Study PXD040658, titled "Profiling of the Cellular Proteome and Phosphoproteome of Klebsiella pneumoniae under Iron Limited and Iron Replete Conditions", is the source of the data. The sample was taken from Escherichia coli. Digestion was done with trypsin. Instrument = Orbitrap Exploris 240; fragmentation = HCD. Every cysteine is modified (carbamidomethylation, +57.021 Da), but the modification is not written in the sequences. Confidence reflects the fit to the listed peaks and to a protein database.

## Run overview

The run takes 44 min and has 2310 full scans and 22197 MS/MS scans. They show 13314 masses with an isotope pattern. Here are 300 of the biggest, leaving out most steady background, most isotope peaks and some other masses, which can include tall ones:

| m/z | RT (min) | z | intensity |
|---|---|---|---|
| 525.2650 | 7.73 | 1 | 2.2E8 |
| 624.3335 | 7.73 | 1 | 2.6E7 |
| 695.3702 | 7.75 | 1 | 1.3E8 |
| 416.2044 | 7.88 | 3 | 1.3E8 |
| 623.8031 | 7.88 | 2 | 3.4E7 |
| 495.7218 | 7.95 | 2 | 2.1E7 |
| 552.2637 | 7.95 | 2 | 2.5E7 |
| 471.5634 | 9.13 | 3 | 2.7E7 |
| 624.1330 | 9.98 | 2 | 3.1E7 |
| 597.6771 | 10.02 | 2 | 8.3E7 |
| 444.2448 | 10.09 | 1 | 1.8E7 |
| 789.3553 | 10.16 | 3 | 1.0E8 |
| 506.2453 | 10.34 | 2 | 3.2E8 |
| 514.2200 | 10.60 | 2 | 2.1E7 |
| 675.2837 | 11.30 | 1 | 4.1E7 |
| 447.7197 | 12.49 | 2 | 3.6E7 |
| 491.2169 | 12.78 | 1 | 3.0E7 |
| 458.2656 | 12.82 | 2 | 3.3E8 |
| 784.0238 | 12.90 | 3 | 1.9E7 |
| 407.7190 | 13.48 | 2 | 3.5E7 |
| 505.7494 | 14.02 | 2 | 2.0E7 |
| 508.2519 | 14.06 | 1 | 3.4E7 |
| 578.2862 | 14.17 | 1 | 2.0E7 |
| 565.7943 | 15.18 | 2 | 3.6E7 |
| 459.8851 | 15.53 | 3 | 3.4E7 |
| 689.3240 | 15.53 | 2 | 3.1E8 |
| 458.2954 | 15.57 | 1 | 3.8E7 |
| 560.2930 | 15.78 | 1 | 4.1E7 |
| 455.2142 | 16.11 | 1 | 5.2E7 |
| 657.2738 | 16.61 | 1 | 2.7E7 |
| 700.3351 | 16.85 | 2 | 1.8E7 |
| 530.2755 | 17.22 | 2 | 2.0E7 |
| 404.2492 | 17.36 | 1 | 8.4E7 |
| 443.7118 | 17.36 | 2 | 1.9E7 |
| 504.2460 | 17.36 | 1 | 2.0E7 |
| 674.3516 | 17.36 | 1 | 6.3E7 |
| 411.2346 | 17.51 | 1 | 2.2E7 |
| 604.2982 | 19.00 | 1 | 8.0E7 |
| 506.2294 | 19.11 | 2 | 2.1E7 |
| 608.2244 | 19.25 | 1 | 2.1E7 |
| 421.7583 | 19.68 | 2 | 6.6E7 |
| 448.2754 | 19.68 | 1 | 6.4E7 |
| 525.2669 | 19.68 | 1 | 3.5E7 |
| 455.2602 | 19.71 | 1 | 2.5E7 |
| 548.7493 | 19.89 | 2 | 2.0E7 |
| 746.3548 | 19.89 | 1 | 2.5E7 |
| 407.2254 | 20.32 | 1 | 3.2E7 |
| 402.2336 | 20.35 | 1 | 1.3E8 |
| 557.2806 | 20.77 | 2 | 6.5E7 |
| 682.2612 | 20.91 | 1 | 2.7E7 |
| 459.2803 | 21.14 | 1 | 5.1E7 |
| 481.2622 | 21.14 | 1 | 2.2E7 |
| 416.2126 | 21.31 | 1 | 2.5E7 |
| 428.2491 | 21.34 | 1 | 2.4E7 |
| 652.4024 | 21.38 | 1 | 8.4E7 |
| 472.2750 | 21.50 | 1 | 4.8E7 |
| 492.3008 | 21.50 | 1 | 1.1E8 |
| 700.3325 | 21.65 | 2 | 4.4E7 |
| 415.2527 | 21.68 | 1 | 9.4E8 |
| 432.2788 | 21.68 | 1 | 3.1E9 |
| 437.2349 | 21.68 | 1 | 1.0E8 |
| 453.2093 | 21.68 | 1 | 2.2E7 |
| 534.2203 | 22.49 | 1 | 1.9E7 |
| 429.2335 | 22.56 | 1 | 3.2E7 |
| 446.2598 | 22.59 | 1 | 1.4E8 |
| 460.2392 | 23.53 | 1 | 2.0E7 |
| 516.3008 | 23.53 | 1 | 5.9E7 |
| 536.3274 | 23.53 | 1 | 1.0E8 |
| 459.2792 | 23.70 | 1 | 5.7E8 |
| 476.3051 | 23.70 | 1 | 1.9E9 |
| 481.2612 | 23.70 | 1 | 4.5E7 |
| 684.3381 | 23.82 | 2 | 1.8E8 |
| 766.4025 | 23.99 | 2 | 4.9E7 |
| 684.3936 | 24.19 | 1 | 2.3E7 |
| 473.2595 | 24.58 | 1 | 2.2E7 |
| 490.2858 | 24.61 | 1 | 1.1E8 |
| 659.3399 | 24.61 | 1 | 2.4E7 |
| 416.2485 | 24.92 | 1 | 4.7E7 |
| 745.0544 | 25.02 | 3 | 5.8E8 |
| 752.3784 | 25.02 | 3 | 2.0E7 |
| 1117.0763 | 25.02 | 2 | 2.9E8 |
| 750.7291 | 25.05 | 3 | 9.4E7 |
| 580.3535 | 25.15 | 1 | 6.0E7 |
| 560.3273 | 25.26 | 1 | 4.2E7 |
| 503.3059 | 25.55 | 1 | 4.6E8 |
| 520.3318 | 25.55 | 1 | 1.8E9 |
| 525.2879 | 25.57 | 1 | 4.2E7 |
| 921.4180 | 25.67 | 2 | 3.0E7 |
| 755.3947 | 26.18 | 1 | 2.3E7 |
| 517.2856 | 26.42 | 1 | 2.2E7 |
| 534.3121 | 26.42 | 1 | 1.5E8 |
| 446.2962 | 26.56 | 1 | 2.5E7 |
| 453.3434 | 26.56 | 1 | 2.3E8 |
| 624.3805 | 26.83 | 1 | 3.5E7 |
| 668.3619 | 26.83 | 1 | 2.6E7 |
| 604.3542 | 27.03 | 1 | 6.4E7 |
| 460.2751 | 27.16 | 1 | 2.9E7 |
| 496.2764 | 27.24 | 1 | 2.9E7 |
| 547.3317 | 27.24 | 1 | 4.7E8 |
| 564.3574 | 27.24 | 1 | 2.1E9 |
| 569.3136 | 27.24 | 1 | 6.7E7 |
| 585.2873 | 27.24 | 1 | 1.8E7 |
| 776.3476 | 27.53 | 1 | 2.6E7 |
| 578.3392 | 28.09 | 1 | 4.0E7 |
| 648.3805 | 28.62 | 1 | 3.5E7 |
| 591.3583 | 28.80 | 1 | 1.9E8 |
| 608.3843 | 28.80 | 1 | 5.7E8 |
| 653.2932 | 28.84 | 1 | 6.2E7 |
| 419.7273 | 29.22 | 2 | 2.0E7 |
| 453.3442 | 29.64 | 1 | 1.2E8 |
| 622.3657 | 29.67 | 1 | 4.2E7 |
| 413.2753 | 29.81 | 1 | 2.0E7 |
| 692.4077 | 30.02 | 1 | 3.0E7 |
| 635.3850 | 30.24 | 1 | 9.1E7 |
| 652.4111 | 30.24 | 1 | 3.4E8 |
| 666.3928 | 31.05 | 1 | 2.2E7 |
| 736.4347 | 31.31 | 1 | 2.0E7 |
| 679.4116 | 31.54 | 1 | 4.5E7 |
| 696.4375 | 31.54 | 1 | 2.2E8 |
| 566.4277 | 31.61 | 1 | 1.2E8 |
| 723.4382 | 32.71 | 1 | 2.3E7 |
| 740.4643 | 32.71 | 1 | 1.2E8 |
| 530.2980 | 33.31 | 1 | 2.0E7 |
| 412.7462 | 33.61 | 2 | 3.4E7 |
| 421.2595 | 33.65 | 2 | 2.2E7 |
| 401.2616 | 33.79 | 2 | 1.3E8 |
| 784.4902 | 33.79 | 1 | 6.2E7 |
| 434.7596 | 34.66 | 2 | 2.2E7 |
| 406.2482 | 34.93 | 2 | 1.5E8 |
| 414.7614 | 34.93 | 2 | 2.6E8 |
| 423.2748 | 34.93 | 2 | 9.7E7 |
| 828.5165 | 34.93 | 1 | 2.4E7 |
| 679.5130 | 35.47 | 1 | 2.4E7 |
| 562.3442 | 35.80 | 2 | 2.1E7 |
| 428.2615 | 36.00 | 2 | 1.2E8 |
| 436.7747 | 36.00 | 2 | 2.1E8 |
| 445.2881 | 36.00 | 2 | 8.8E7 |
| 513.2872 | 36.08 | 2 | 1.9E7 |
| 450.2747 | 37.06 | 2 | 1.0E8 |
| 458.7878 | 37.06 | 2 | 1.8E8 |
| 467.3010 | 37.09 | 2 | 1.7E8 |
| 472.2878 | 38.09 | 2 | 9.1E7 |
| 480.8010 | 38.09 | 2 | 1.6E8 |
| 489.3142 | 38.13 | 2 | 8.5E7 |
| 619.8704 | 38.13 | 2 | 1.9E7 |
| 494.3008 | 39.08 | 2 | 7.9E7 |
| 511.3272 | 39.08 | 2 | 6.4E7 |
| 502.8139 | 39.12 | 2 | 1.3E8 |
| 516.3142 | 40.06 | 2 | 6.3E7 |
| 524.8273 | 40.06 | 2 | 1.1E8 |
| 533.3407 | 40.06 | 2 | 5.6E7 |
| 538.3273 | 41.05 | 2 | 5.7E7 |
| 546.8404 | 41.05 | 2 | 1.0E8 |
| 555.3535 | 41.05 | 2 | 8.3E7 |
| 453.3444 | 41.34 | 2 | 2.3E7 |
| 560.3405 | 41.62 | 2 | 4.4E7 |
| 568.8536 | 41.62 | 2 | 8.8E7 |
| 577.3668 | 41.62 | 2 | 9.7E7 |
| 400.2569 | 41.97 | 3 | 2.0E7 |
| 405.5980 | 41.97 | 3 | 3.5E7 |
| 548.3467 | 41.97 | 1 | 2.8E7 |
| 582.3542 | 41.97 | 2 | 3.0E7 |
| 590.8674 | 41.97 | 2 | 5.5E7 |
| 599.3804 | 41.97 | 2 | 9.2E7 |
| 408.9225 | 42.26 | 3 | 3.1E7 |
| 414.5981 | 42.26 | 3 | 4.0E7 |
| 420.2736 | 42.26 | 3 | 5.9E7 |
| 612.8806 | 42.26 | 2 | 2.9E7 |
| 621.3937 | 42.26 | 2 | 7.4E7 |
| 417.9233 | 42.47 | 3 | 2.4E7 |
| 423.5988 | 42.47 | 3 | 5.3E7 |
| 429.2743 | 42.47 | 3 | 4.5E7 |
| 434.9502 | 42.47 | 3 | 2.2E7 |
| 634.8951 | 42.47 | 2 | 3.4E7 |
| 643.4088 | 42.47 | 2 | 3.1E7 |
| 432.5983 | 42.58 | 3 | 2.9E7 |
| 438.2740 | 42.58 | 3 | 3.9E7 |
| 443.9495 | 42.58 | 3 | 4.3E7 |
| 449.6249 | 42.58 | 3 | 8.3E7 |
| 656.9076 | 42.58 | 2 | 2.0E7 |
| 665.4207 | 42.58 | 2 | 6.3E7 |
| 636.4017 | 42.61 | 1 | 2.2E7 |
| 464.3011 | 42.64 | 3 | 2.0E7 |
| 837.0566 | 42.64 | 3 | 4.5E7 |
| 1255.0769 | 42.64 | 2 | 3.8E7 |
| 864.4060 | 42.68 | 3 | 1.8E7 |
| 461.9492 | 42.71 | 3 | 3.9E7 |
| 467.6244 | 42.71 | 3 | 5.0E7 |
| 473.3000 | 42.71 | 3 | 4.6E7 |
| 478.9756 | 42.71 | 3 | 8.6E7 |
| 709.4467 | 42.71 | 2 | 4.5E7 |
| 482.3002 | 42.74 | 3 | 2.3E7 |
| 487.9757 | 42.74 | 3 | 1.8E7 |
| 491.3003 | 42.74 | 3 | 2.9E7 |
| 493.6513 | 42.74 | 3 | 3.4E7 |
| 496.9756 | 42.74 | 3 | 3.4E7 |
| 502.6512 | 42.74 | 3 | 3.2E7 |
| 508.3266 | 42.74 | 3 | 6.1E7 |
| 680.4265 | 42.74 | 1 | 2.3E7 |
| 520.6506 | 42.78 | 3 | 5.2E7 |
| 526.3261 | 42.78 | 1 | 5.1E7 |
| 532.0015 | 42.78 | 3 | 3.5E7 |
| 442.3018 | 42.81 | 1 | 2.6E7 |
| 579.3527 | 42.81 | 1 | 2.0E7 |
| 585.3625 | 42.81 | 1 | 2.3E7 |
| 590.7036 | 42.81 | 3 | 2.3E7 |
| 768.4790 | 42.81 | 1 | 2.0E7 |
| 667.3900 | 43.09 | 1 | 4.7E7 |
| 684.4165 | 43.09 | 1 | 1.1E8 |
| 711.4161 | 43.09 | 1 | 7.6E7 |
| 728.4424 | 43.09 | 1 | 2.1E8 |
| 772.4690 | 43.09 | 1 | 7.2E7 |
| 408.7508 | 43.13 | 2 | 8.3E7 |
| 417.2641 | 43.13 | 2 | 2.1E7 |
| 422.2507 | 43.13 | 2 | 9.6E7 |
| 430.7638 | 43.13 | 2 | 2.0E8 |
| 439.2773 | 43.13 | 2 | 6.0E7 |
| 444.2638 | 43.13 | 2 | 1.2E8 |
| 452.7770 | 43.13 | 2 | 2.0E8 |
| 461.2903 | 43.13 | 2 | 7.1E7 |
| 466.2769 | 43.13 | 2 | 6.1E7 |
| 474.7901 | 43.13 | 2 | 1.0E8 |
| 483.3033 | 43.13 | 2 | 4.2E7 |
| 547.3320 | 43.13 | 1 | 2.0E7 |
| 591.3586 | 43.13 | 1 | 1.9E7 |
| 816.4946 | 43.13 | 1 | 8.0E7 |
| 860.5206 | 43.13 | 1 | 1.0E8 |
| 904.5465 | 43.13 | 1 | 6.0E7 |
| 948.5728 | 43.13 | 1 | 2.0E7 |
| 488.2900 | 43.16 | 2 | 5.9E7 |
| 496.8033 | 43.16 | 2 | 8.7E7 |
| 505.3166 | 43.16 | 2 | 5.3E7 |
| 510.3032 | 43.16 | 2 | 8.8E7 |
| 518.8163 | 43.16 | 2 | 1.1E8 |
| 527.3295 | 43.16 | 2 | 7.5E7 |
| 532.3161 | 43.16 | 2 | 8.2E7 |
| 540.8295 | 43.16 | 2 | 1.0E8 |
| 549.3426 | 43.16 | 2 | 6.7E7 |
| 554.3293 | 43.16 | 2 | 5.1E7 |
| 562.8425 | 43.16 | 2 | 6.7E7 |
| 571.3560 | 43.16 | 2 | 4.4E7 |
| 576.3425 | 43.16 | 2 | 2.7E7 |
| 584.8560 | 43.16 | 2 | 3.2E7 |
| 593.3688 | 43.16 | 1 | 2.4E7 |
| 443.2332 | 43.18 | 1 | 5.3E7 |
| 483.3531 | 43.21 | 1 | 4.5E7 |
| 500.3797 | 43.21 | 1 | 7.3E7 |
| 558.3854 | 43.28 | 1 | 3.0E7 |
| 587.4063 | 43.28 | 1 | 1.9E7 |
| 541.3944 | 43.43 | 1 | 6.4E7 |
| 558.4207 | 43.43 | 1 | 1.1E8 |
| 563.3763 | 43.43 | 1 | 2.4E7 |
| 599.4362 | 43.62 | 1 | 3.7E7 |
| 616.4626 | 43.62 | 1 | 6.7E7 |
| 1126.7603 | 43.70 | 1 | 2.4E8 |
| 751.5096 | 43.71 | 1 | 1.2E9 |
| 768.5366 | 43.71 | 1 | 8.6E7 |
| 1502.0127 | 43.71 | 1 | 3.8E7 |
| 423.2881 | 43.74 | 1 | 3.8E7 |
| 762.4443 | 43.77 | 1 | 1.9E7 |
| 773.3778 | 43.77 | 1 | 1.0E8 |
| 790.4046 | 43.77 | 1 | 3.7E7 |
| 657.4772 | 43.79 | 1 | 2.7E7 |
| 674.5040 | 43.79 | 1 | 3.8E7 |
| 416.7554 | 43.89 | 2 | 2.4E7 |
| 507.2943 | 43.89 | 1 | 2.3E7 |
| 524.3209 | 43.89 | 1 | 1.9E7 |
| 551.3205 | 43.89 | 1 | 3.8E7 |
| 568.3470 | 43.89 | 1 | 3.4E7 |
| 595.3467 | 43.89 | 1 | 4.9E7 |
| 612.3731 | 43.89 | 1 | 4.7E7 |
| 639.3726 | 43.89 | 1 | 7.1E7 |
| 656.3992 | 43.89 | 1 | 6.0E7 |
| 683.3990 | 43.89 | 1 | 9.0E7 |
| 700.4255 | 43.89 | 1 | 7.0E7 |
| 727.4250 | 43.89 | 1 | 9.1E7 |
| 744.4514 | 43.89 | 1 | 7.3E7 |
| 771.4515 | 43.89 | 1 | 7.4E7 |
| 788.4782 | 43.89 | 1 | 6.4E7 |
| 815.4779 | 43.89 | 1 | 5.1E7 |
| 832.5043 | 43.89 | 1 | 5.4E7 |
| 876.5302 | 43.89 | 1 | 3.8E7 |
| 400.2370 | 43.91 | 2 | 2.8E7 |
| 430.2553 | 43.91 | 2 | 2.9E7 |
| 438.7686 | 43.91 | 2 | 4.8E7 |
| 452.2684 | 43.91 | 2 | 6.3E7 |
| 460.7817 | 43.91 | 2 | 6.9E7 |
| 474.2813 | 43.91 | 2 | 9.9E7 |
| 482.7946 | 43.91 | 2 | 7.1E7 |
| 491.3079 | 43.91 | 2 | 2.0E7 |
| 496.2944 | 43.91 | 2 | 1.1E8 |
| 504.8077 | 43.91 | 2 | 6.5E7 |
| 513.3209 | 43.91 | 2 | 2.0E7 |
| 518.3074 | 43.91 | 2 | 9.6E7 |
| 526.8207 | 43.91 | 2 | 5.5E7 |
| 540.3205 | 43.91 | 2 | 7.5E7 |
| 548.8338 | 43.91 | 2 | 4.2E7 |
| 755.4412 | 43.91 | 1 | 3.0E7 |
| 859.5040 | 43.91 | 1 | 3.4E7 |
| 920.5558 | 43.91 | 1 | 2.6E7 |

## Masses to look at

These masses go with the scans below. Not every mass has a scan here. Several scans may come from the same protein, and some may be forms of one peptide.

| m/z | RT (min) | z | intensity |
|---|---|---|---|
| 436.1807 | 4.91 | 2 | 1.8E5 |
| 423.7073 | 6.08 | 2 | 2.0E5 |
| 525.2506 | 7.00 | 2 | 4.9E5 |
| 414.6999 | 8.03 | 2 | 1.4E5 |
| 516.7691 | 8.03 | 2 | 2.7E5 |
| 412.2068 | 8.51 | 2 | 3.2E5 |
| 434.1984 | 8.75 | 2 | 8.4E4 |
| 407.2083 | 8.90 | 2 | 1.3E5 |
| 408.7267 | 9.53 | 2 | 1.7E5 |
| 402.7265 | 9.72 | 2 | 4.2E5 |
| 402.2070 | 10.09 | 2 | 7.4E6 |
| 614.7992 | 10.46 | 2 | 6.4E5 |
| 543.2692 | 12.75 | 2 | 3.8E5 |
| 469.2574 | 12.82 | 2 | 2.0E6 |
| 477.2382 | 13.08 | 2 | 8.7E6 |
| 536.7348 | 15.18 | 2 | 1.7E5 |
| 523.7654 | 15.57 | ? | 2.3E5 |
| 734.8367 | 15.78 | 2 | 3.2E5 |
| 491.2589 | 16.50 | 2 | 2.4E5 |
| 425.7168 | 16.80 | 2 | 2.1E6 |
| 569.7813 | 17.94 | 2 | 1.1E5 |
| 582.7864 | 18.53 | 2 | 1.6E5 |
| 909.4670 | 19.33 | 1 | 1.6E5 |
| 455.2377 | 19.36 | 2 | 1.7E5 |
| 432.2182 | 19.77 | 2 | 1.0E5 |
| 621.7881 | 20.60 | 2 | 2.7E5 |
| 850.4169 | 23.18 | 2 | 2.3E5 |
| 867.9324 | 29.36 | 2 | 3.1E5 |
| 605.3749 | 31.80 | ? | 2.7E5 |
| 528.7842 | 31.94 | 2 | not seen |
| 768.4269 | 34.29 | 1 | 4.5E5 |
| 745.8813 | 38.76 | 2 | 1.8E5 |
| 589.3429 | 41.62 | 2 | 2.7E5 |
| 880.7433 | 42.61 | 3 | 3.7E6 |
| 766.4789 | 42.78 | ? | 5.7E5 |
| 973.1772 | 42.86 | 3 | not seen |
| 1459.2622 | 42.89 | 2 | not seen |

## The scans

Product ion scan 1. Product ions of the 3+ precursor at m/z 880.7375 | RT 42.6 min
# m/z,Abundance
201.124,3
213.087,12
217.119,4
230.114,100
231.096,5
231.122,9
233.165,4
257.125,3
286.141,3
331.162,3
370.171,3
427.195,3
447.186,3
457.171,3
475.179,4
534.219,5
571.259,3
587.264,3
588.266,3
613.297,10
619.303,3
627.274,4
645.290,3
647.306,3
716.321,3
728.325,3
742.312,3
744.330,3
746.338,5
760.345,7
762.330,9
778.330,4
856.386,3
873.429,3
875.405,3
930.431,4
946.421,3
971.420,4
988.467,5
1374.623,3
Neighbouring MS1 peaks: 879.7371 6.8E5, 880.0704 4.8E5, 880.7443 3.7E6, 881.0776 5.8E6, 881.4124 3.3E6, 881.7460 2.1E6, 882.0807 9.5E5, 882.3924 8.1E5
Peak assignments: 647.306 -> y(11)-NH3++
Ranked matches:
* TNGSVRYCQYTSTIWLEPASER, carrying a sodium ion in place of a proton (+21.982 Da) at an undetermined site (confidence 30%)
* EMAPEQATRDM[Oxidation]FLDDQGNPDSKK picked at isotope +1 (confidence 20%)
* another sequence or form (confidence 50%)
Source protein: TraT complement resistance protein (AU473_13805, A0AAN1ALP7, Escherichia coli), if the peptide is right

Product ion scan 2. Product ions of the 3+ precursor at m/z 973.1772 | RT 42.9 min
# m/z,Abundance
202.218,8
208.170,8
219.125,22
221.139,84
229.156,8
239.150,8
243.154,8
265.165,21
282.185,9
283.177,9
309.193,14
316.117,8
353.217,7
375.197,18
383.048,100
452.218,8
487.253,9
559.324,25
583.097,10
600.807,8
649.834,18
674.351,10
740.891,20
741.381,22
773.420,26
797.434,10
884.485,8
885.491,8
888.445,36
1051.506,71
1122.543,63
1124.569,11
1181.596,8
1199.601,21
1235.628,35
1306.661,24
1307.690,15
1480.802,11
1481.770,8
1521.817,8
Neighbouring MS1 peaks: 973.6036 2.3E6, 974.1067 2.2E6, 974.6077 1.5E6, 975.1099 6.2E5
Peak assignments: 316.117 -> internal-EAD | 375.197 -> y(3) | 487.253 -> b(5) | 559.324 -> y(5) | 674.351 -> y(6) | 773.420 -> y(7) | 884.485 -> b(9) | 885.491 -> b(9) isotope | 888.445 -> y(8) | 1051.506 -> y(9) | 1122.543 -> y(10) | 1181.596 -> b(12)-H2O | 1199.601 -> b(12) | 1235.628 -> y(11) | 1306.661 -> y(12) | 1481.770 -> b(15)-NH3
Ranked matches:
* QATSVINGIEADVVTLALAYDVDAIAER (confidence 90%)

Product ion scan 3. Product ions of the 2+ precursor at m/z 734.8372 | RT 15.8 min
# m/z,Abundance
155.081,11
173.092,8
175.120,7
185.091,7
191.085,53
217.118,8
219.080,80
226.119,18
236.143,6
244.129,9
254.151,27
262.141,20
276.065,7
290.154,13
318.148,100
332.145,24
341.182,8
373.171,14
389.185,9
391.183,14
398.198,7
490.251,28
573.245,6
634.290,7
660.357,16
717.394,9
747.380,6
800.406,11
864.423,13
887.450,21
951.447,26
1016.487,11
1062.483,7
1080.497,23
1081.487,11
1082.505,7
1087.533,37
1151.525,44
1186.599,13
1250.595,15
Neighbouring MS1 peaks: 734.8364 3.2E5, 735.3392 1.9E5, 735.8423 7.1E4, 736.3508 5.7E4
Peak assignments: 155.081 -> b(2)-CH4SO | 191.085 -> a(2) | 219.080 -> b(2) | 244.129 -> y(2)-H2O | 254.151 -> b(3)-CH4SO | 262.141 -> y(2) | 290.154 -> a(3) | 318.148 -> b(3) | 373.171 -> y(3)-H2O | 389.185 -> b(4) | 391.183 -> y(3) | 490.251 -> y(4) | 660.357 -> y(6) | 864.423 -> y(8) | 887.450 -> y(9)-CH4SO | 951.447 -> y(9) | 1016.487 -> y(10)-CH4SO | 1062.483 -> y(10)-H2O | 1080.497 -> y(10) | 1087.533 -> y(11)-CH4SO | 1151.525 -> y(11) | 1186.599 -> y(12)-CH4SO | 1250.595 -> y(12)
Ranked matches:
* M[Oxidation]AVAESGM[Oxidation]GIVEDK (confidence 99%)
Source protein: Bifunctional aldehyde-alcohol dehydrogenase AdhE (adhE, P0A9Q8, Escherichia coli)

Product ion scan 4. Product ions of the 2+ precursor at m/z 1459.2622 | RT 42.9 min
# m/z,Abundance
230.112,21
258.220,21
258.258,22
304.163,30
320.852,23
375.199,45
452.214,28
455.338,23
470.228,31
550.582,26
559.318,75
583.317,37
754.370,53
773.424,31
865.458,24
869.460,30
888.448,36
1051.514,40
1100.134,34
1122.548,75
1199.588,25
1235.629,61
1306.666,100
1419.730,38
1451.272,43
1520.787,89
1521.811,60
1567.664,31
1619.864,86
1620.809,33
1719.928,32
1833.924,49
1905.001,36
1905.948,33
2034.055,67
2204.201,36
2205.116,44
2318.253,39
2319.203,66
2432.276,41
The same neutral mass as scan 2, in a different charge state and at about the same time. The peaks in common include that scan's y(3), y(5), y(7), y(8), y(9), y(10), y(11) and y(12).
Peak assignments: 304.163 -> y(2) | 375.199 -> y(3) | 470.228 -> b(5)-NH3 | 559.318 -> y(5) | 583.317 -> b(6)-NH3 | 754.370 -> b(8)-NH3 | 773.424 -> y(7) | 888.448 -> y(8) | 1051.514 -> y(9) | 1122.548 -> y(10) | 1199.588 -> b(12) | 1235.629 -> y(11) | 1306.666 -> y(12) | 1419.730 -> y(13) | 1520.787 -> y(14) | 1619.864 -> y(15) | 1833.924 -> y(17) | 1905.001 -> y(18) | 2034.055 -> y(19)
Ranked matches:
* QATSVINGIEADVVTLALAYDVDAIAER (confidence 99%)

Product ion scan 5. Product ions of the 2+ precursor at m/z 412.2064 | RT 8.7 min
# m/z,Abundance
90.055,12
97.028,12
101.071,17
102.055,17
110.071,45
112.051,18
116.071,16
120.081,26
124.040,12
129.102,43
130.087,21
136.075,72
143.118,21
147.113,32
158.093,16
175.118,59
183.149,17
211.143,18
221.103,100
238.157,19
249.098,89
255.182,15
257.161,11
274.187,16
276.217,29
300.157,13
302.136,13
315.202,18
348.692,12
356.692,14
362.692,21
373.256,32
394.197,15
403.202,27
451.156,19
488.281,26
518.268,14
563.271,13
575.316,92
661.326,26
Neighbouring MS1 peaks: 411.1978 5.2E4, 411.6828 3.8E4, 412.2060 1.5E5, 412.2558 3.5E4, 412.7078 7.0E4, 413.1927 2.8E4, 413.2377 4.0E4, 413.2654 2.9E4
Peak assignments: 101.071 -> Q immonium | 110.071 -> H immonium | 158.093 -> y(1)-NH3 | 175.118 -> y(1) | 221.103 -> a(2) | 249.098 -> b(2) | 257.161 -> y(2)-NH3 | 274.187 -> y(2) | 302.136 -> internal-SDV | 356.692 -> y(6)++ | 373.256 -> y(3) | 403.202 -> prec-H2O++ | 451.156 -> b(4) | 488.281 -> y(4) | 575.316 -> y(5)
Ranked matches:
* [Gln->pyro-Glu]-QHSDVVR (confidence 99%)

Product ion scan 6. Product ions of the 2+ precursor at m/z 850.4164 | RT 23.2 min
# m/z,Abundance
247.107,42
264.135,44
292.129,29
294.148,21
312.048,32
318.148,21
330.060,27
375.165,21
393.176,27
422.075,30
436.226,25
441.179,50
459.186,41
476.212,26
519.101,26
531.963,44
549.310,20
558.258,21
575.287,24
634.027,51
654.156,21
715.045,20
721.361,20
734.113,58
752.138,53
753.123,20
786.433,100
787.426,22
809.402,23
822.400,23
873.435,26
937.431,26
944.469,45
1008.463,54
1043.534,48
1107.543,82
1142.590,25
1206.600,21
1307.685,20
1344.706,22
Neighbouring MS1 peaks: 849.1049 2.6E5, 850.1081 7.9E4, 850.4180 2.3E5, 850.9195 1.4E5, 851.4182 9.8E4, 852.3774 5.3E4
Peak assignments: 264.135 -> a(2) | 292.129 -> b(2) | 294.148 -> y(2) | 375.165 -> b(3)-H2O | 393.176 -> b(3) | 436.226 -> y(4) | 476.212 -> b(4)-H2O | 549.310 -> y(5) | 575.287 -> b(5)-H2O | 721.361 -> y(7) | 822.400 -> y(8) | 873.435 -> y(9)-CH4SO | 937.431 -> y(9) | 944.469 -> y(10)-CH4SO | 1008.463 -> y(10) | 1043.534 -> y(11)-CH4SO | 1107.543 -> y(11) | 1206.600 -> y(12) | 1344.706 -> y(14)-CH4SO
Ranked matches:
* QYTTVVADTGDIAAM[Oxidation]K (confidence 98%)

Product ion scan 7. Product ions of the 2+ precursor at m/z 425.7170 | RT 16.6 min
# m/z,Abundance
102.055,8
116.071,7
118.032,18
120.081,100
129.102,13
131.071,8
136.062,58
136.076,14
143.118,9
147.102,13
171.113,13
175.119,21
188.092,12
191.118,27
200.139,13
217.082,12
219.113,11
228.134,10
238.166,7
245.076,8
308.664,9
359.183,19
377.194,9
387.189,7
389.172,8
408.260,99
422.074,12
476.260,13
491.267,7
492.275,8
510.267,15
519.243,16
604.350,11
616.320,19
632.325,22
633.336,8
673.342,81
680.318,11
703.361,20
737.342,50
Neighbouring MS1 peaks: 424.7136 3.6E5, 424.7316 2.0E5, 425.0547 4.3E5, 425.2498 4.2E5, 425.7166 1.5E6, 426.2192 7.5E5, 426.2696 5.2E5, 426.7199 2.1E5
Peak assignments: 102.055 -> E immonium | 120.081 -> F immonium | 129.102 -> y(1)-H2O | 191.118 -> a(2) | 219.113 -> b(2) | 387.189 -> y(3)-NH3 | 519.243 -> y(4) | 632.325 -> y(5) | 703.361 -> y(6)
Ranked matches:
* FAIDQEK (confidence 98%)

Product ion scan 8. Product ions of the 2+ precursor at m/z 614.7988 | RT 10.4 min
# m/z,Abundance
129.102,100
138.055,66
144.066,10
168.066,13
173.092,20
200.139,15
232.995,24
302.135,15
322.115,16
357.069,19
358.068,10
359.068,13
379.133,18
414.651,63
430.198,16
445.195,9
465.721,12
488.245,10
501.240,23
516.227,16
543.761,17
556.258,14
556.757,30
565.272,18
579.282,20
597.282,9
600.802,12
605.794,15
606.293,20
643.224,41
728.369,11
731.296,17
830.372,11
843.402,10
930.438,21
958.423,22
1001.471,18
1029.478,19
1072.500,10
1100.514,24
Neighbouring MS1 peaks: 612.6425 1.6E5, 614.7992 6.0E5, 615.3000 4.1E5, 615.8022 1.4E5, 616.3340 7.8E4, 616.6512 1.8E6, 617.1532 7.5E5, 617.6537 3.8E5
Peak assignments: 129.102 -> y(1)-H2O | 605.794 -> prec-H2O++ | 606.293 -> prec-NH3++ | 1100.514 -> y(9)
Ranked matches:
* KDVDNAYM[Dioxidation]IK (confidence 35%)
* another sequence or form (confidence 65%)
Source protein: Keratin, type II cytoskeletal 2 epidermal (KRT2, P35908, Homo sapiens) (or a close relative), a common contaminant, if the peptide is right

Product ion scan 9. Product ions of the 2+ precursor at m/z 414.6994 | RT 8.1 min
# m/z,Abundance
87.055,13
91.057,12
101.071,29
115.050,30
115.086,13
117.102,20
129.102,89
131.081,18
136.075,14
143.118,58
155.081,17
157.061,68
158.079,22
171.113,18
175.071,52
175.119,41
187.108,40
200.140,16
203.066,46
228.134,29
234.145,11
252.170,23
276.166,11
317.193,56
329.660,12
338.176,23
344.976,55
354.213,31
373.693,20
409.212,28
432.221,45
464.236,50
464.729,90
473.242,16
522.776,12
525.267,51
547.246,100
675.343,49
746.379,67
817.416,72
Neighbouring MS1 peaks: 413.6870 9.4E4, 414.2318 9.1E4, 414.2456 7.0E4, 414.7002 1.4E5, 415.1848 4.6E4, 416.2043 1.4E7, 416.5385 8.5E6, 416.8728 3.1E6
Peak assignments: 87.055 -> N immonium | 101.071 -> Q immonium | 175.119 -> y(1) | 276.166 -> y(2)
Ranked matches:
* [Gln->pyro-Glu]-QNGGNVTR (confidence 90%)
Source protein: Lactoylglutathione lyase (gloA, P0AC82, Escherichia coli)

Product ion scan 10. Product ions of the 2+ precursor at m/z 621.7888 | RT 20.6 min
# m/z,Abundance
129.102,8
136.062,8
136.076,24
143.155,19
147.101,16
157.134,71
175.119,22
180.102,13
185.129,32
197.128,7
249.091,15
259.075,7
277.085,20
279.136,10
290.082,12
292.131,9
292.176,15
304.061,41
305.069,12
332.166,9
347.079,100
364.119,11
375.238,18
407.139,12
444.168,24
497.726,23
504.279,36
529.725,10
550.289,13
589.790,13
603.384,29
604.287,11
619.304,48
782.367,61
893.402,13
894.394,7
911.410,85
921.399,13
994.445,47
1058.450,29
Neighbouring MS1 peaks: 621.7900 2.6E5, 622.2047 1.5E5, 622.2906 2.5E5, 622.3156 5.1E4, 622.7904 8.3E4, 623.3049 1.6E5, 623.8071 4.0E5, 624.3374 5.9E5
Peak assignments: 136.076 -> Y immonium | 157.134 -> a(2) | 175.119 -> y(1) | 185.129 -> b(2) | 249.091 -> internal-M[Oxidation]E-CO | 259.075 -> internal-M[Oxidation]E-H2O | 277.085 -> internal-M[Oxidation]E | 332.166 -> b(3) | 375.238 -> y(3) | 497.726 -> y(8)-CH4SO++ | 504.279 -> y(4) | 529.725 -> y(8)++ | 589.790 -> prec-CH4SO++ | 619.304 -> y(5) | 782.367 -> y(6) | 893.402 -> y(7)-H2O | 894.394 -> y(7)-NH3 | 911.410 -> y(7) | 994.445 -> y(8)-CH4SO | 1058.450 -> y(8)
Ranked matches:
* ALM[Oxidation]EYDESLR (confidence 99%)

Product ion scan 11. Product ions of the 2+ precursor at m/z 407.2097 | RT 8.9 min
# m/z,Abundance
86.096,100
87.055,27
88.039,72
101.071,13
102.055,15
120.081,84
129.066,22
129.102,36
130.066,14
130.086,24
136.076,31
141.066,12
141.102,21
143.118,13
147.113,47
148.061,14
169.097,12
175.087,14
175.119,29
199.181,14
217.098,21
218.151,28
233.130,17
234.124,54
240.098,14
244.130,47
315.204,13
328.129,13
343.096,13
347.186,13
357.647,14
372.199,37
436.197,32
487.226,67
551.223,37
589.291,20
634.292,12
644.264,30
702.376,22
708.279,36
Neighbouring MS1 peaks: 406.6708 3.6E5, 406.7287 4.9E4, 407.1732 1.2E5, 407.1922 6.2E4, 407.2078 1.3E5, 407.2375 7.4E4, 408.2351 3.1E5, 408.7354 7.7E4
Peak assignments: 101.071 -> Q immonium | 102.055 -> E immonium | 129.102 -> y(1)-H2O | 130.086 -> y(1)-NH3 | 147.113 -> y(1) | 218.151 -> y(2) | 240.098 -> b(2) | 702.376 -> y(6)
Ranked matches:
* [Gln->pyro-Glu]-QQQEVAK (confidence 90%)

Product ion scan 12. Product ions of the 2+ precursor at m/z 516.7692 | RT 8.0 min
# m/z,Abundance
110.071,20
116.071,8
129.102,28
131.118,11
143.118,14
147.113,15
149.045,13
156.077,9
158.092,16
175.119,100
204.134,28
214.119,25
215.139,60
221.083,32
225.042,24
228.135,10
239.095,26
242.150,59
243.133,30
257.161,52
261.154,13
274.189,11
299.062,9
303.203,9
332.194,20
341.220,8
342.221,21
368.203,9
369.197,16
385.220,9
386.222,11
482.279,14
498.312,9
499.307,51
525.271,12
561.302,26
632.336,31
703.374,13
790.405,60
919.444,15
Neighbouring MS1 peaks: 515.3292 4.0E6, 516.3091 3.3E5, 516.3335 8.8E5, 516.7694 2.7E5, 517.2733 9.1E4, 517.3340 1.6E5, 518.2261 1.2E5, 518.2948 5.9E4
Peak assignments: 129.102 -> y(1)-H2O | 147.113 -> y(1) | 204.134 -> y(2) | 215.139 -> a(2) | 243.133 -> b(2) | 261.154 -> y(3) | 332.194 -> y(4) | 561.302 -> y(7) | 632.336 -> y(8) | 703.374 -> y(9) | 790.405 -> y(10) | 919.444 -> y(11)
Ranked matches:
* IESAAGTAAGGK (confidence 99%)
Source protein: Guanine/hypoxanthine permease GhxP (ghxP, P0AF53, Escherichia coli) (or a close relative)

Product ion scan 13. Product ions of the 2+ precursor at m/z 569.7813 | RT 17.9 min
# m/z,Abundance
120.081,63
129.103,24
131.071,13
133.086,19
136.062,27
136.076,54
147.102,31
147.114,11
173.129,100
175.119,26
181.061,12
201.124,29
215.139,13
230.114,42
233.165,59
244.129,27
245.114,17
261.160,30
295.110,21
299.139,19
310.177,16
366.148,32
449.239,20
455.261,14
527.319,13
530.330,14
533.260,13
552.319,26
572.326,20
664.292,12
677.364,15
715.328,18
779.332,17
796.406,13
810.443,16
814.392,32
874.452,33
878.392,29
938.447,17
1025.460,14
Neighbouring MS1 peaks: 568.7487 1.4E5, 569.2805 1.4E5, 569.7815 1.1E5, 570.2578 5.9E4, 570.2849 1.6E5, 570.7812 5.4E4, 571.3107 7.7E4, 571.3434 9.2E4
Peak assignments: nothing assigned
Ranked matches: none found

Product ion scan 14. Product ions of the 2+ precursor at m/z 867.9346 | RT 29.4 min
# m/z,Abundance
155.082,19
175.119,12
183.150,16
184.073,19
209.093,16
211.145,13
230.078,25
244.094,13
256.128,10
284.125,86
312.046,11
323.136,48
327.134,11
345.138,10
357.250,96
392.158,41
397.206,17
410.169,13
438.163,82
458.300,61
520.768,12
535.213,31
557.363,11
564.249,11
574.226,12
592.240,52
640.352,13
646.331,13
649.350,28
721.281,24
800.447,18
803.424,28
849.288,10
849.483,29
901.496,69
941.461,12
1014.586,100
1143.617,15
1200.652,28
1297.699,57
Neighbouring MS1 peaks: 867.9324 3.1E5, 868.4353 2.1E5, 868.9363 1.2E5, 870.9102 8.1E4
Peak assignments: 155.082 -> internal-PG | 183.150 -> internal-PI-CO | 209.093 -> b(2) | 211.145 -> internal-PI | 230.078 -> internal-ND | 244.094 -> internal-NE | 284.125 -> internal-PGE | 323.136 -> b(3) | 345.138 -> internal-TNE | 357.250 -> y(3) | 397.206 -> internal-PGEI | 410.169 -> a(4) | 438.163 -> b(4) | 458.300 -> y(4) | 535.213 -> b(5) | 557.363 -> y(5) | 574.226 -> b(6)-H2O | 592.240 -> b(6) | 640.352 -> y(12)-H2O++ | 649.350 -> y(12)++ | 721.281 -> b(7) | 800.447 -> y(7) | 803.424 -> y(15)-H2O++ | 901.496 -> y(8) | 1014.586 -> y(9) | 1143.617 -> y(10) | 1200.652 -> y(11) | 1297.699 -> y(12)
Ranked matches:
* [Gln->pyro-Glu]-QPNDPGEITNEVTPIK (confidence 99%)

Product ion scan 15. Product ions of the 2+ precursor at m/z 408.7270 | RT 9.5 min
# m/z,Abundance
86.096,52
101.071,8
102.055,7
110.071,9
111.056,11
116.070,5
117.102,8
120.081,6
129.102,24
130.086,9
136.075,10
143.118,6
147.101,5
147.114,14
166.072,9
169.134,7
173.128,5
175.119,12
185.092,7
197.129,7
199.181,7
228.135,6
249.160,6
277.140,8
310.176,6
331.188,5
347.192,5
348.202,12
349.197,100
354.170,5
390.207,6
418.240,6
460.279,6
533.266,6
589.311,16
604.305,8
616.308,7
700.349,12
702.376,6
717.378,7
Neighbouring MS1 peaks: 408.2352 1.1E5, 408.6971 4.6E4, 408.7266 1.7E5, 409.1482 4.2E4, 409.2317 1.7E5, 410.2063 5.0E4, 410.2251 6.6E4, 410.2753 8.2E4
Peak assignments: 86.096 -> L/I immonium | 101.071 -> Q immonium | 102.055 -> E immonium | 129.102 -> y(1)-H2O | 130.086 -> y(1)-NH3 | 147.114 -> y(1) | 228.135 -> b(2) | 347.192 -> y(3) | 460.279 -> y(4) | 700.349 -> y(6)-NH3 | 717.378 -> y(6)
Ranked matches:
* VQELAEK (confidence 99%)

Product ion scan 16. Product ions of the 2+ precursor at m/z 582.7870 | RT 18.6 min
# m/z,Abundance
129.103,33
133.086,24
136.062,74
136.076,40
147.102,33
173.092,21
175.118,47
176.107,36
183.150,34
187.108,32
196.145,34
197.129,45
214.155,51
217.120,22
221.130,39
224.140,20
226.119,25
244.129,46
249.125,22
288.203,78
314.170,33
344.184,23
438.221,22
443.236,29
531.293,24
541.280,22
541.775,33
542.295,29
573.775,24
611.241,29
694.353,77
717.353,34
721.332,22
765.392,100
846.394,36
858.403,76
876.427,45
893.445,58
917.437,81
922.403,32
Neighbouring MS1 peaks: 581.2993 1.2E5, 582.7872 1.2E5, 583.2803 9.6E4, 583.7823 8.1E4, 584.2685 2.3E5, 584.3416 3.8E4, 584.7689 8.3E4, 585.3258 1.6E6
Peak assignments: 136.076 -> Y immonium | 175.118 -> y(1) | 244.129 -> a(3) | 288.203 -> y(2) | 438.221 -> y(7)-H2O++ | 531.293 -> y(4) | 573.775 -> prec-H2O++ | 694.353 -> y(5) | 765.392 -> y(6) | 876.427 -> y(7)-NH3 | 893.445 -> y(7)
Ranked matches:
* GDVQAYQDIR (confidence 99%)

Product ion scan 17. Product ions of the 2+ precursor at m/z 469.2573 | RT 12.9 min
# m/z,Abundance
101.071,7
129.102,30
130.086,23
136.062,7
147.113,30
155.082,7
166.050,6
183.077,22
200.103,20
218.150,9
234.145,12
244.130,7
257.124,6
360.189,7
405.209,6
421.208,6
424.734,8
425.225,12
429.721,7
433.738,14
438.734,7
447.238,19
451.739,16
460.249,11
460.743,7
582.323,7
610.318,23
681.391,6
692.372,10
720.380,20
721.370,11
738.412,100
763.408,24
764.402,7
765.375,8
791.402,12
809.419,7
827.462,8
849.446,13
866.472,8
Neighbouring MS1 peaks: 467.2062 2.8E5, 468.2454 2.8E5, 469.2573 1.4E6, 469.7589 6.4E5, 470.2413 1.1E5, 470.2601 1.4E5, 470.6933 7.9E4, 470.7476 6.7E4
Peak assignments: 129.102 -> y(1)-H2O | 130.086 -> y(1)-NH3 | 147.113 -> y(1) | 218.150 -> y(2) | 405.209 -> b(3) | 460.249 -> prec-H2O++ | 460.743 -> prec-NH3++ | 763.408 -> a(7) | 791.402 -> b(7) | 809.419 -> y(7)
Ranked matches:
* KLM[Dioxidation]DSIAK (confidence 75%)
* another sequence or form (confidence 25%)
Source protein: Sec translocon accessory complex subunit YajC (yajC, P0ADZ9, Escherichia coli), if the peptide is right

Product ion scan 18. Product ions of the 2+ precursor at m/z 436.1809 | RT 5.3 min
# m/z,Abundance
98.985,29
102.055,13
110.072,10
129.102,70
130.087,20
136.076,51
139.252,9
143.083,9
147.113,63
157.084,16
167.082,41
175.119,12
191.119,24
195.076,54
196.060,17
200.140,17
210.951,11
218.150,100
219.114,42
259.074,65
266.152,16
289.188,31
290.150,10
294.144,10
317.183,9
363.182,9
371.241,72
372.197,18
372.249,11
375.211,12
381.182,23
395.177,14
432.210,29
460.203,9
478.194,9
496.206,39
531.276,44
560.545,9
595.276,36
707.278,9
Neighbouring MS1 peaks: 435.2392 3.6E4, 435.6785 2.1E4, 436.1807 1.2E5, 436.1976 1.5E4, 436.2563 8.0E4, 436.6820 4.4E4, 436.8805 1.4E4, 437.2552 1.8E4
Peak assignments: 102.055 -> a(1) | 129.102 -> y(1)-H2O | 130.087 -> y(1)-NH3 | 147.113 -> y(1) | 259.074 -> b(2)-H2O | 294.144 -> y(2) | 317.183 -> y(3)-CH4SO | 381.182 -> y(3) | 432.210 -> y(4)-CH4SO | 478.194 -> y(4)-H2O | 496.206 -> y(4) | 531.276 -> y(5)-CH4SO | 595.276 -> y(5)
Ranked matches:
* EM[Oxidation]VDSM[Oxidation]K (confidence 99%)

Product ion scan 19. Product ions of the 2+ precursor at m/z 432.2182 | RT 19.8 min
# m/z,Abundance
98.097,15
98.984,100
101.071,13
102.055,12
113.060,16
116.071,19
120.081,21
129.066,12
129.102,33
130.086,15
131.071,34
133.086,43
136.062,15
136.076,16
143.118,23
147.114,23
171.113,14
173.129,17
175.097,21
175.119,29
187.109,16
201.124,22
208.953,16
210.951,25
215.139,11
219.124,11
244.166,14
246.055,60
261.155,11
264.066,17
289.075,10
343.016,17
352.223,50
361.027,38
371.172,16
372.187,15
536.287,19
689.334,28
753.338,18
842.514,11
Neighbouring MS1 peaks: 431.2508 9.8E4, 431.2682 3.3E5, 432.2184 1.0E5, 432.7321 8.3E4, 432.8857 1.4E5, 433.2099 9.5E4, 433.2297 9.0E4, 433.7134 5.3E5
Peak assignments: nothing assigned
Ranked matches: unassigned

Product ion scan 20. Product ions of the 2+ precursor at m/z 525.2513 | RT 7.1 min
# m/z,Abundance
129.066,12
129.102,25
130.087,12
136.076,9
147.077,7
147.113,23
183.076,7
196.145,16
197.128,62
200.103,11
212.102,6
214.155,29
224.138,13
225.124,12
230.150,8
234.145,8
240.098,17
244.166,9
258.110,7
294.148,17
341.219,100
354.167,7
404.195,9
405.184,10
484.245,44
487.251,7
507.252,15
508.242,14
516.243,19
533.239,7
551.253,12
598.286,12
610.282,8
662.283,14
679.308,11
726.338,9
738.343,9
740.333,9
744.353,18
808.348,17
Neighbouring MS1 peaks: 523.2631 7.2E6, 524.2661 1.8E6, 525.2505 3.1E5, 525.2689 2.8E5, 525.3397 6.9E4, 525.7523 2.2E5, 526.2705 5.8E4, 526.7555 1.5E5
Peak assignments: 129.102 -> y(1)-H2O | 130.087 -> y(1)-NH3 | 147.113 -> y(1) | 214.155 -> a(2) | 224.138 -> b(2)-H2O | 225.124 -> b(2)-NH3 | 230.150 -> y(2)-CH4SO | 294.148 -> y(2) | 354.167 -> b(3)-NH3 | 404.195 -> y(3)-H2O | 405.184 -> y(3)-NH3 | 487.251 -> y(4)-CH4SO | 516.243 -> prec-H2O++ | 533.239 -> y(4)-H2O | 551.253 -> y(4) | 610.282 -> b(5)-H2O | 662.283 -> y(5)-NH3 | 679.308 -> y(5) | 738.343 -> b(6)-H2O | 744.353 -> y(6)-CH4SO | 808.348 -> y(6)
Ranked matches:
* QLEQEQM[Oxidation]K (confidence 99%)

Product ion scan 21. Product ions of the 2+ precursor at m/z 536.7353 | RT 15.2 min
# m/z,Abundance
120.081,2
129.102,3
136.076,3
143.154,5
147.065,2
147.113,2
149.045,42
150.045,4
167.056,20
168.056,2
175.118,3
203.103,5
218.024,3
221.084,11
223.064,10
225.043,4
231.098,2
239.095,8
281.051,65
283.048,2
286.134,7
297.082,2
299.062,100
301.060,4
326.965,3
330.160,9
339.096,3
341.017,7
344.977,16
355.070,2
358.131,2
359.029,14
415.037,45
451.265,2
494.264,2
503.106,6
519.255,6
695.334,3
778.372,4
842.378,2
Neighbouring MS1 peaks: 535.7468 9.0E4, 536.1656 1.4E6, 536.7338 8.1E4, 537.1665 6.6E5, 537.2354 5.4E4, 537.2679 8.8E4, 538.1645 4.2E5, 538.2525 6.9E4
Peak assignments: 136.076 -> Y immonium | 175.118 -> y(1) | 203.103 -> a(2) | 231.098 -> b(2) | 451.265 -> y(3) | 695.334 -> y(5) | 778.372 -> y(6)-CH4SO | 842.378 -> y(6)
Ranked matches:
* TEM[Oxidation]DEYIR (confidence 90%)

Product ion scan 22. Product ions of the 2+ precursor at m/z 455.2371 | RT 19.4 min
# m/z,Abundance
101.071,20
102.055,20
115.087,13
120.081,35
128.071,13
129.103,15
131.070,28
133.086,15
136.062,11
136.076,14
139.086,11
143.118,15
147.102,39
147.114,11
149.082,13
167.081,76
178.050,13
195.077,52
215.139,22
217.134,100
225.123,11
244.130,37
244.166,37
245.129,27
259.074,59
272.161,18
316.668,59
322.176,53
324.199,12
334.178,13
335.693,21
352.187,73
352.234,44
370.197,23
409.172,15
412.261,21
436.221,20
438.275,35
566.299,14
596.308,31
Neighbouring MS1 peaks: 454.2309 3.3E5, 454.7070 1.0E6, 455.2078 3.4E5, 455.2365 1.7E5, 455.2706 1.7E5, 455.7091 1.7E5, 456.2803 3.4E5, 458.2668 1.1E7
Peak assignments: 101.071 -> Q immonium | 129.103 -> y(1)-H2O | 147.114 -> y(1) | 244.166 -> y(2) | 335.693 -> y(6)++
Ranked matches:
* [Gln->pyro-Glu]-QGAPTDLPK (confidence 90%)

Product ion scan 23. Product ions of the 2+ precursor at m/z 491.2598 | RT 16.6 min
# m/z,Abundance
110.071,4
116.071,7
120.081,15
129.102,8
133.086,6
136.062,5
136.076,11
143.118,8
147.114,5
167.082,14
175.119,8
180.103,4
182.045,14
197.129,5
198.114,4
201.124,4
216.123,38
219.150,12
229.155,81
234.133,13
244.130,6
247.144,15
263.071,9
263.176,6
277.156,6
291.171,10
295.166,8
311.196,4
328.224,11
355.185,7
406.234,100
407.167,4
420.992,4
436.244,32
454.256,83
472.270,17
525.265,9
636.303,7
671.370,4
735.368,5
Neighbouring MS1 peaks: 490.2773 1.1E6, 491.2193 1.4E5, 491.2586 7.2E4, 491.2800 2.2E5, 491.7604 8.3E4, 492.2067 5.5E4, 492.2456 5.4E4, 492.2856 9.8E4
Peak assignments: 120.081 -> F immonium | 129.102 -> y(1)-H2O | 147.114 -> y(1) | 219.150 -> a(2) | 247.144 -> b(2) | 636.303 -> y(6) | 671.370 -> y(7)-CH4SO | 735.368 -> y(7)
Ranked matches:
* VFVM[Oxidation]GEVGK (confidence 90%)
Source protein: Putative polysaccharide export protein GfcE (gfcE, P0A933, Escherichia coli)

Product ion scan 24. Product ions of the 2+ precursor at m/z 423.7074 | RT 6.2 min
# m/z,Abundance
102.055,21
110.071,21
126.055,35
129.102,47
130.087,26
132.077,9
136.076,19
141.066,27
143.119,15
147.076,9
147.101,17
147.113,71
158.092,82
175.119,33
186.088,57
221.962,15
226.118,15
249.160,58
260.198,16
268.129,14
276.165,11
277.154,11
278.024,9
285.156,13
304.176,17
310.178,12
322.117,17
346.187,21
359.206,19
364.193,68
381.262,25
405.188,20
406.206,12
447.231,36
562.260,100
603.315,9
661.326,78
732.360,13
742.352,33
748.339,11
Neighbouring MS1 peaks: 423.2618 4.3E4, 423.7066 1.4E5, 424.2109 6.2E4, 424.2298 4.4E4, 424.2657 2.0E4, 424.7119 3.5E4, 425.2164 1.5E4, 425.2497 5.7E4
Peak assignments: 158.092 -> a(2) | 175.119 -> y(1) | 186.088 -> b(2) | 268.129 -> b(3)-NH3 | 285.156 -> b(3) | 447.231 -> y(4) | 562.260 -> y(5) | 661.326 -> y(6) | 732.360 -> y(7)
Ranked matches:
* NAVDNASR (confidence 99%)

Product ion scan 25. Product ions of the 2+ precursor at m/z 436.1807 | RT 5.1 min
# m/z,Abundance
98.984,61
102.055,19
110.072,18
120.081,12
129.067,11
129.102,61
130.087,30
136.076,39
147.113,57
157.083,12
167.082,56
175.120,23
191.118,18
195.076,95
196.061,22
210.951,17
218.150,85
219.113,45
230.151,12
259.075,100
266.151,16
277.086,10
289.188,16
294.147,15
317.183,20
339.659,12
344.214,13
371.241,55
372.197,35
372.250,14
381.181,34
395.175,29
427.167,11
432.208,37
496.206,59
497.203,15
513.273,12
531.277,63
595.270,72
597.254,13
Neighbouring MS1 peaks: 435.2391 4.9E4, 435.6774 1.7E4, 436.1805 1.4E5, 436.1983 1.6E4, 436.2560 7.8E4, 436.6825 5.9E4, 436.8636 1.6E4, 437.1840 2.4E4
Same precursor as scan 18 and at about the same time. The peaks in common include that scan's y(1), y(2), y(3), y(4) and y(5).
Peak assignments: 102.055 -> a(1) | 129.102 -> y(1)-H2O | 130.087 -> y(1)-NH3 | 147.113 -> y(1) | 230.151 -> y(2)-CH4SO | 259.075 -> b(2)-H2O | 277.086 -> b(2) | 294.147 -> y(2) | 317.183 -> y(3)-CH4SO | 381.181 -> y(3) | 427.167 -> prec-H2O++ | 432.208 -> y(4)-CH4SO | 496.206 -> y(4) | 531.277 -> y(5)-CH4SO | 595.270 -> y(5)
Ranked matches:
* EM[Oxidation]VDSM[Oxidation]K (confidence 99%)

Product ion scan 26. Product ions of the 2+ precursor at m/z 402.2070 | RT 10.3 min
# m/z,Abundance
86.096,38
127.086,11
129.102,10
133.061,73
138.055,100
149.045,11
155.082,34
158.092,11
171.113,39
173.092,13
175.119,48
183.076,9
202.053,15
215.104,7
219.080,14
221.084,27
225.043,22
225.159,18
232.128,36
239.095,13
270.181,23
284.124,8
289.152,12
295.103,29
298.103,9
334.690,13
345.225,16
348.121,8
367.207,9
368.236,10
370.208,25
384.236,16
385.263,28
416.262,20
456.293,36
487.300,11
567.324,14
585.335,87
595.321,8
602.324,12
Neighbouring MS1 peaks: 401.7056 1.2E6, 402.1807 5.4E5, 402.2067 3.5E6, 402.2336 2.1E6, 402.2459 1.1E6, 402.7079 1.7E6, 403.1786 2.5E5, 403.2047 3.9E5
Peak assignments: 86.096 -> L/I immonium | 155.082 -> b(2)-CH4SO | 158.092 -> y(1)-NH3 | 175.119 -> y(1) | 219.080 -> b(2) | 284.124 -> b(3)-CH4SO | 348.121 -> b(3) | 370.208 -> prec-CH4SO++ | 456.293 -> y(4) | 567.324 -> y(5)-H2O | 585.335 -> y(5)
Ranked matches:
* AM[Oxidation]EAPLR (confidence 99%)
Further peaks fit a co-eluting peptide: EADAALGR/2 at m/z 401.71, with 345.225 -> y(3) | 416.262 -> y(4) | 487.300 -> y(5) | 602.324 -> y(6)

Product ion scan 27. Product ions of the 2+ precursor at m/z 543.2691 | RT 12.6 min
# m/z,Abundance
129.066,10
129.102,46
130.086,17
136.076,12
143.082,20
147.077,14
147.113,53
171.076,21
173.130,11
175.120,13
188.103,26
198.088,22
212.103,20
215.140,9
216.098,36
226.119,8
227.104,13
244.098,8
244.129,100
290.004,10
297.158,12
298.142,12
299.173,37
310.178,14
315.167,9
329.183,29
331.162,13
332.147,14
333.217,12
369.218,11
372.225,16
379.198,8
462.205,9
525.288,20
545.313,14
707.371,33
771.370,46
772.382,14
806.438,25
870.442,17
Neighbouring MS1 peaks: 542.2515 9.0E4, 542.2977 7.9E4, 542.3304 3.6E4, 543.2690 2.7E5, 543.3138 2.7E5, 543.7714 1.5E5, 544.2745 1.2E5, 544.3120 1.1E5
Peak assignments: 129.102 -> y(1)-H2O | 130.086 -> y(1)-NH3 | 136.076 -> Y immonium | 147.113 -> y(1) | 188.103 -> a(2) | 198.088 -> b(2)-H2O | 216.098 -> b(2) | 297.158 -> b(3)-H2O | 298.142 -> b(3)-NH3 | 310.178 -> y(2) | 315.167 -> b(3) | 462.205 -> internal-VSQM[Oxidation] | 707.371 -> y(6)-CH4SO | 771.370 -> y(6) | 806.438 -> y(7)-CH4SO | 870.442 -> y(7)
Ranked matches:
* NTVSQM[Oxidation]VYK (confidence 99%)

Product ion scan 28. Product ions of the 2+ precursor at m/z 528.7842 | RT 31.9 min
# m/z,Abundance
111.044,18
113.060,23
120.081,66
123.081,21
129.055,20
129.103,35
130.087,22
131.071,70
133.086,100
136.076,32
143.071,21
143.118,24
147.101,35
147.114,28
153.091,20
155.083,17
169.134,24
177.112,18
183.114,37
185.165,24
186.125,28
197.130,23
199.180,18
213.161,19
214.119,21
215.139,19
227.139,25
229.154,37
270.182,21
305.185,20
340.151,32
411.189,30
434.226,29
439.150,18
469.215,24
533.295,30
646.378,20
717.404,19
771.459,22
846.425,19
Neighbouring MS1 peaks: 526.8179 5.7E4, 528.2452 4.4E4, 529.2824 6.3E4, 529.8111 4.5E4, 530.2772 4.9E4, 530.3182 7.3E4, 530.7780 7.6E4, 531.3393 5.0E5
Peak assignments: 129.103 -> y(1)-H2O | 130.087 -> y(1)-NH3 | 147.114 -> y(1) | 183.114 -> a(2) | 305.185 -> y(3) | 340.151 -> b(3) | 411.189 -> b(4) | 434.226 -> y(4) | 533.295 -> y(5) | 646.378 -> y(6)
Ranked matches:
* [Gln->pyro-Glu]-QVEALVEASK (confidence 99%)

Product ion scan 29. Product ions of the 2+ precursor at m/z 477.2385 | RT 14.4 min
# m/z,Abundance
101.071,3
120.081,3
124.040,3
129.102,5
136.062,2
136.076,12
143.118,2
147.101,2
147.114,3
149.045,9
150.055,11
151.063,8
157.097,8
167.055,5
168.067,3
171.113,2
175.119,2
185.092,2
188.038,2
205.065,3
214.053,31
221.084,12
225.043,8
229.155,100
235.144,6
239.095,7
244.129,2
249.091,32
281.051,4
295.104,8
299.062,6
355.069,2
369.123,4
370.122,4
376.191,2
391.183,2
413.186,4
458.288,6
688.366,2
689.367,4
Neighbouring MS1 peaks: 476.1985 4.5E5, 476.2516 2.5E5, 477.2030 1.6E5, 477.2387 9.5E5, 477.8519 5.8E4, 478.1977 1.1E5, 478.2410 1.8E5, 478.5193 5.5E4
Peak assignments: nothing assigned
Ranked matches: no reliable match

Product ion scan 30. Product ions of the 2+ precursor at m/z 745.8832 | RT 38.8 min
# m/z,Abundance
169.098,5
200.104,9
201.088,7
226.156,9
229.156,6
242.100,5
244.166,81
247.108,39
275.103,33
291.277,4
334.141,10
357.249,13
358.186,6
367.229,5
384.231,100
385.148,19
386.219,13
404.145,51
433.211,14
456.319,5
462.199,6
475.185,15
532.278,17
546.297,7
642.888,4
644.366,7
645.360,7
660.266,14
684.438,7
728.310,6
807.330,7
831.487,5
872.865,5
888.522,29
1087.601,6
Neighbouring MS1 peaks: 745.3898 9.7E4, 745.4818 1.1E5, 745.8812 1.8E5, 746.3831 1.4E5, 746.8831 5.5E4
Peak assignments: 200.104 -> internal-AQ | 201.088 -> internal-EA | 226.156 -> y(2)-H2O | 244.166 -> y(2) | 247.108 -> a(2) | 275.103 -> b(2) | 334.141 -> internal-GFE | 357.249 -> y(3) | 404.145 -> b(3) | 433.211 -> internal-GFEV | 456.319 -> y(4) | 462.199 -> internal-QGFE | 475.185 -> b(4) | 660.266 -> b(6) | 684.438 -> y(6) | 807.330 -> b(7) | 831.487 -> y(7) | 888.522 -> y(8) | 1087.601 -> y(10)
Ranked matches:
* [Gln->pyro-Glu]-QYEAQGFEVVIPK (confidence 99%)
Source protein: Thiosulfate-binding protein (cysP, P16700, Escherichia coli)

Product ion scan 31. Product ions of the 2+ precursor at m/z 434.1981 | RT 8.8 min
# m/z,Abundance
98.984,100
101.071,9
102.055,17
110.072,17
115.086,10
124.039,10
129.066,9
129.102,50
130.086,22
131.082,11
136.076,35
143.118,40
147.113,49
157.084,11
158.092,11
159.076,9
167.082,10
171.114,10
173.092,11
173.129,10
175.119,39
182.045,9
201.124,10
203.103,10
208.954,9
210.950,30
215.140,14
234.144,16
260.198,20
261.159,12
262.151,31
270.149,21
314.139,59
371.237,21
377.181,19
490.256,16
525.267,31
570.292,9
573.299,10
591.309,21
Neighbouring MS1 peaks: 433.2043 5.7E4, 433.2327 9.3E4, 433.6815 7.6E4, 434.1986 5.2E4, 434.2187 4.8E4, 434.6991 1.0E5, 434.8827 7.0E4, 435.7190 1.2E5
Peak assignments: 102.055 -> a(1) | 158.092 -> y(1)-NH3 | 175.119 -> y(1) | 262.151 -> y(2) | 377.181 -> y(3) | 490.256 -> y(4) | 573.299 -> y(5)-H2O | 591.309 -> y(5)
Ranked matches:
* EM[Oxidation]TLDSR (confidence 99%)
Source protein: UDP-N-acetylmuramoyl-L-alanyl-D-glutamate--2,6-diaminopimelate ligase (murE, Q8X9Z2, Escherichia coli)

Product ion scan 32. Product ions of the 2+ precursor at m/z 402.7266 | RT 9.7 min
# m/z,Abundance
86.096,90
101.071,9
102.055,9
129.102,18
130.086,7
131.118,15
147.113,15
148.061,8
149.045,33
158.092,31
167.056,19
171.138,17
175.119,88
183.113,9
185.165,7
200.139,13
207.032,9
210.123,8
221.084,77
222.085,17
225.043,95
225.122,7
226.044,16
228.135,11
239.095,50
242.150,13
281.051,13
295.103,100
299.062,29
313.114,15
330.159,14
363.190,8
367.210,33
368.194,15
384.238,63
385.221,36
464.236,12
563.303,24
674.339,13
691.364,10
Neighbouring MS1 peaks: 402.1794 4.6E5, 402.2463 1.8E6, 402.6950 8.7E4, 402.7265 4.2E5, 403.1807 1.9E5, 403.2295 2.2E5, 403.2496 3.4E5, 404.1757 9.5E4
Peak assignments: 86.096 -> L/I immonium | 101.071 -> Q immonium | 102.055 -> E immonium | 129.102 -> y(1)-H2O | 130.086 -> y(1)-NH3 | 147.113 -> y(1) | 225.122 -> b(2)-NH3 | 242.150 -> b(2) | 363.190 -> y(3) | 464.236 -> y(4) | 563.303 -> y(5) | 674.339 -> y(6)-NH3 | 691.364 -> y(6)
Ranked matches:
* LQVTSEK (confidence 99%)
Source protein: cAMP-activated global transcriptional regulator CRP (crp, P0ACK0, Escherichia coli)

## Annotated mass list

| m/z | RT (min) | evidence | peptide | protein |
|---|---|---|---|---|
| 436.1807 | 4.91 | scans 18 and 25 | EM[Oxidation]VDSM[Oxidation]K | - |
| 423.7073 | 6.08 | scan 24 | NAVDNASR | - |
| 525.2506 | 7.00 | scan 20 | QLEQEQM[Oxidation]K | - |
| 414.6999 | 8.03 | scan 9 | [Gln->pyro-Glu]-QNGGNVTR | gloA |
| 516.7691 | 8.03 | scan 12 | IESAAGTAAGGK | ghxP (or a close relative) |
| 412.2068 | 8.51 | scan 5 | [Gln->pyro-Glu]-QHSDVVR | - |
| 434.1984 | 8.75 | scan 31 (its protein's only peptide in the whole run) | EM[Oxidation]TLDSR | murE (rests on one peptide) |
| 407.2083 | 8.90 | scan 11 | [Gln->pyro-Glu]-QQQEVAK | - |
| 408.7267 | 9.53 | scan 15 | VQELAEK | - |
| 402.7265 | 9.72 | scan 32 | LQVTSEK | crp |
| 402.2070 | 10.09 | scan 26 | AM[Oxidation]EAPLR | - |
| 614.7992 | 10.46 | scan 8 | KDVDNAYM[Dioxidation]IK (only a guess) | KRT2 of Homo sapiens (or a close relative), a contaminant, if the peptide is right |
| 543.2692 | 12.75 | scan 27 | NTVSQM[Oxidation]VYK | - |
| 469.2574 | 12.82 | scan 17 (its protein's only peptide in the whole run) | KLM[Dioxidation]DSIAK (uncertain) | yajC, if the peptide is right (rests on one peptide) |
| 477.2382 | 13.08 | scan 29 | not assigned | - |
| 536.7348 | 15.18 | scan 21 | TEM[Oxidation]DEYIR | - |
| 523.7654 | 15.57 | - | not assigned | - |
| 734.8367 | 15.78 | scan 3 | M[Oxidation]AVAESGM[Oxidation]GIVEDK | adhE |
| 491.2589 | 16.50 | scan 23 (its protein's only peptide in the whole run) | VFVM[Oxidation]GEVGK | gfcE (rests on one peptide) |
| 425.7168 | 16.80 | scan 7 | FAIDQEK | - |
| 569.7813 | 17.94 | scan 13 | not assigned | - |
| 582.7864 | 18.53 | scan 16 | GDVQAYQDIR | - |
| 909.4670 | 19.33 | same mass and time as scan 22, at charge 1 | [Gln->pyro-Glu]-QGAPTDLPK | - |
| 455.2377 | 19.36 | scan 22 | [Gln->pyro-Glu]-QGAPTDLPK | - |
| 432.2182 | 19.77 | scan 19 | not assigned | - |
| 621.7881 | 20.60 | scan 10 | ALM[Oxidation]EYDESLR | - |
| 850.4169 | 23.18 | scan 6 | QYTTVVADTGDIAAM[Oxidation]K | - |
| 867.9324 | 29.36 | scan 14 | [Gln->pyro-Glu]-QPNDPGEITNEVTPIK | - |
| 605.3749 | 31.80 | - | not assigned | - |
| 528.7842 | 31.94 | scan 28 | [Gln->pyro-Glu]-QVEALVEASK | - |
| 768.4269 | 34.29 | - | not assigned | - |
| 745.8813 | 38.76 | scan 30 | [Gln->pyro-Glu]-QYEAQGFEVVIPK | cysP |
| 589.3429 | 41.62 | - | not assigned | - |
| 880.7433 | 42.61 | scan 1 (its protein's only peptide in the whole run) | TNGSVRYCQYTSTIWLEPASER with a sodium ion in place of a proton (+21.982 Da) (unlocalised) (only a guess) | TraT complement resistance protein (A0AAN1ALP7), if the peptide is right (rests on one peptide) |
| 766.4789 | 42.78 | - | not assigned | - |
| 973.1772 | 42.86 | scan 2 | QATSVINGIEADVVTLALAYDVDAIAER | - |
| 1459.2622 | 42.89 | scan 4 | QATSVINGIEADVVTLALAYDVDAIAER | - |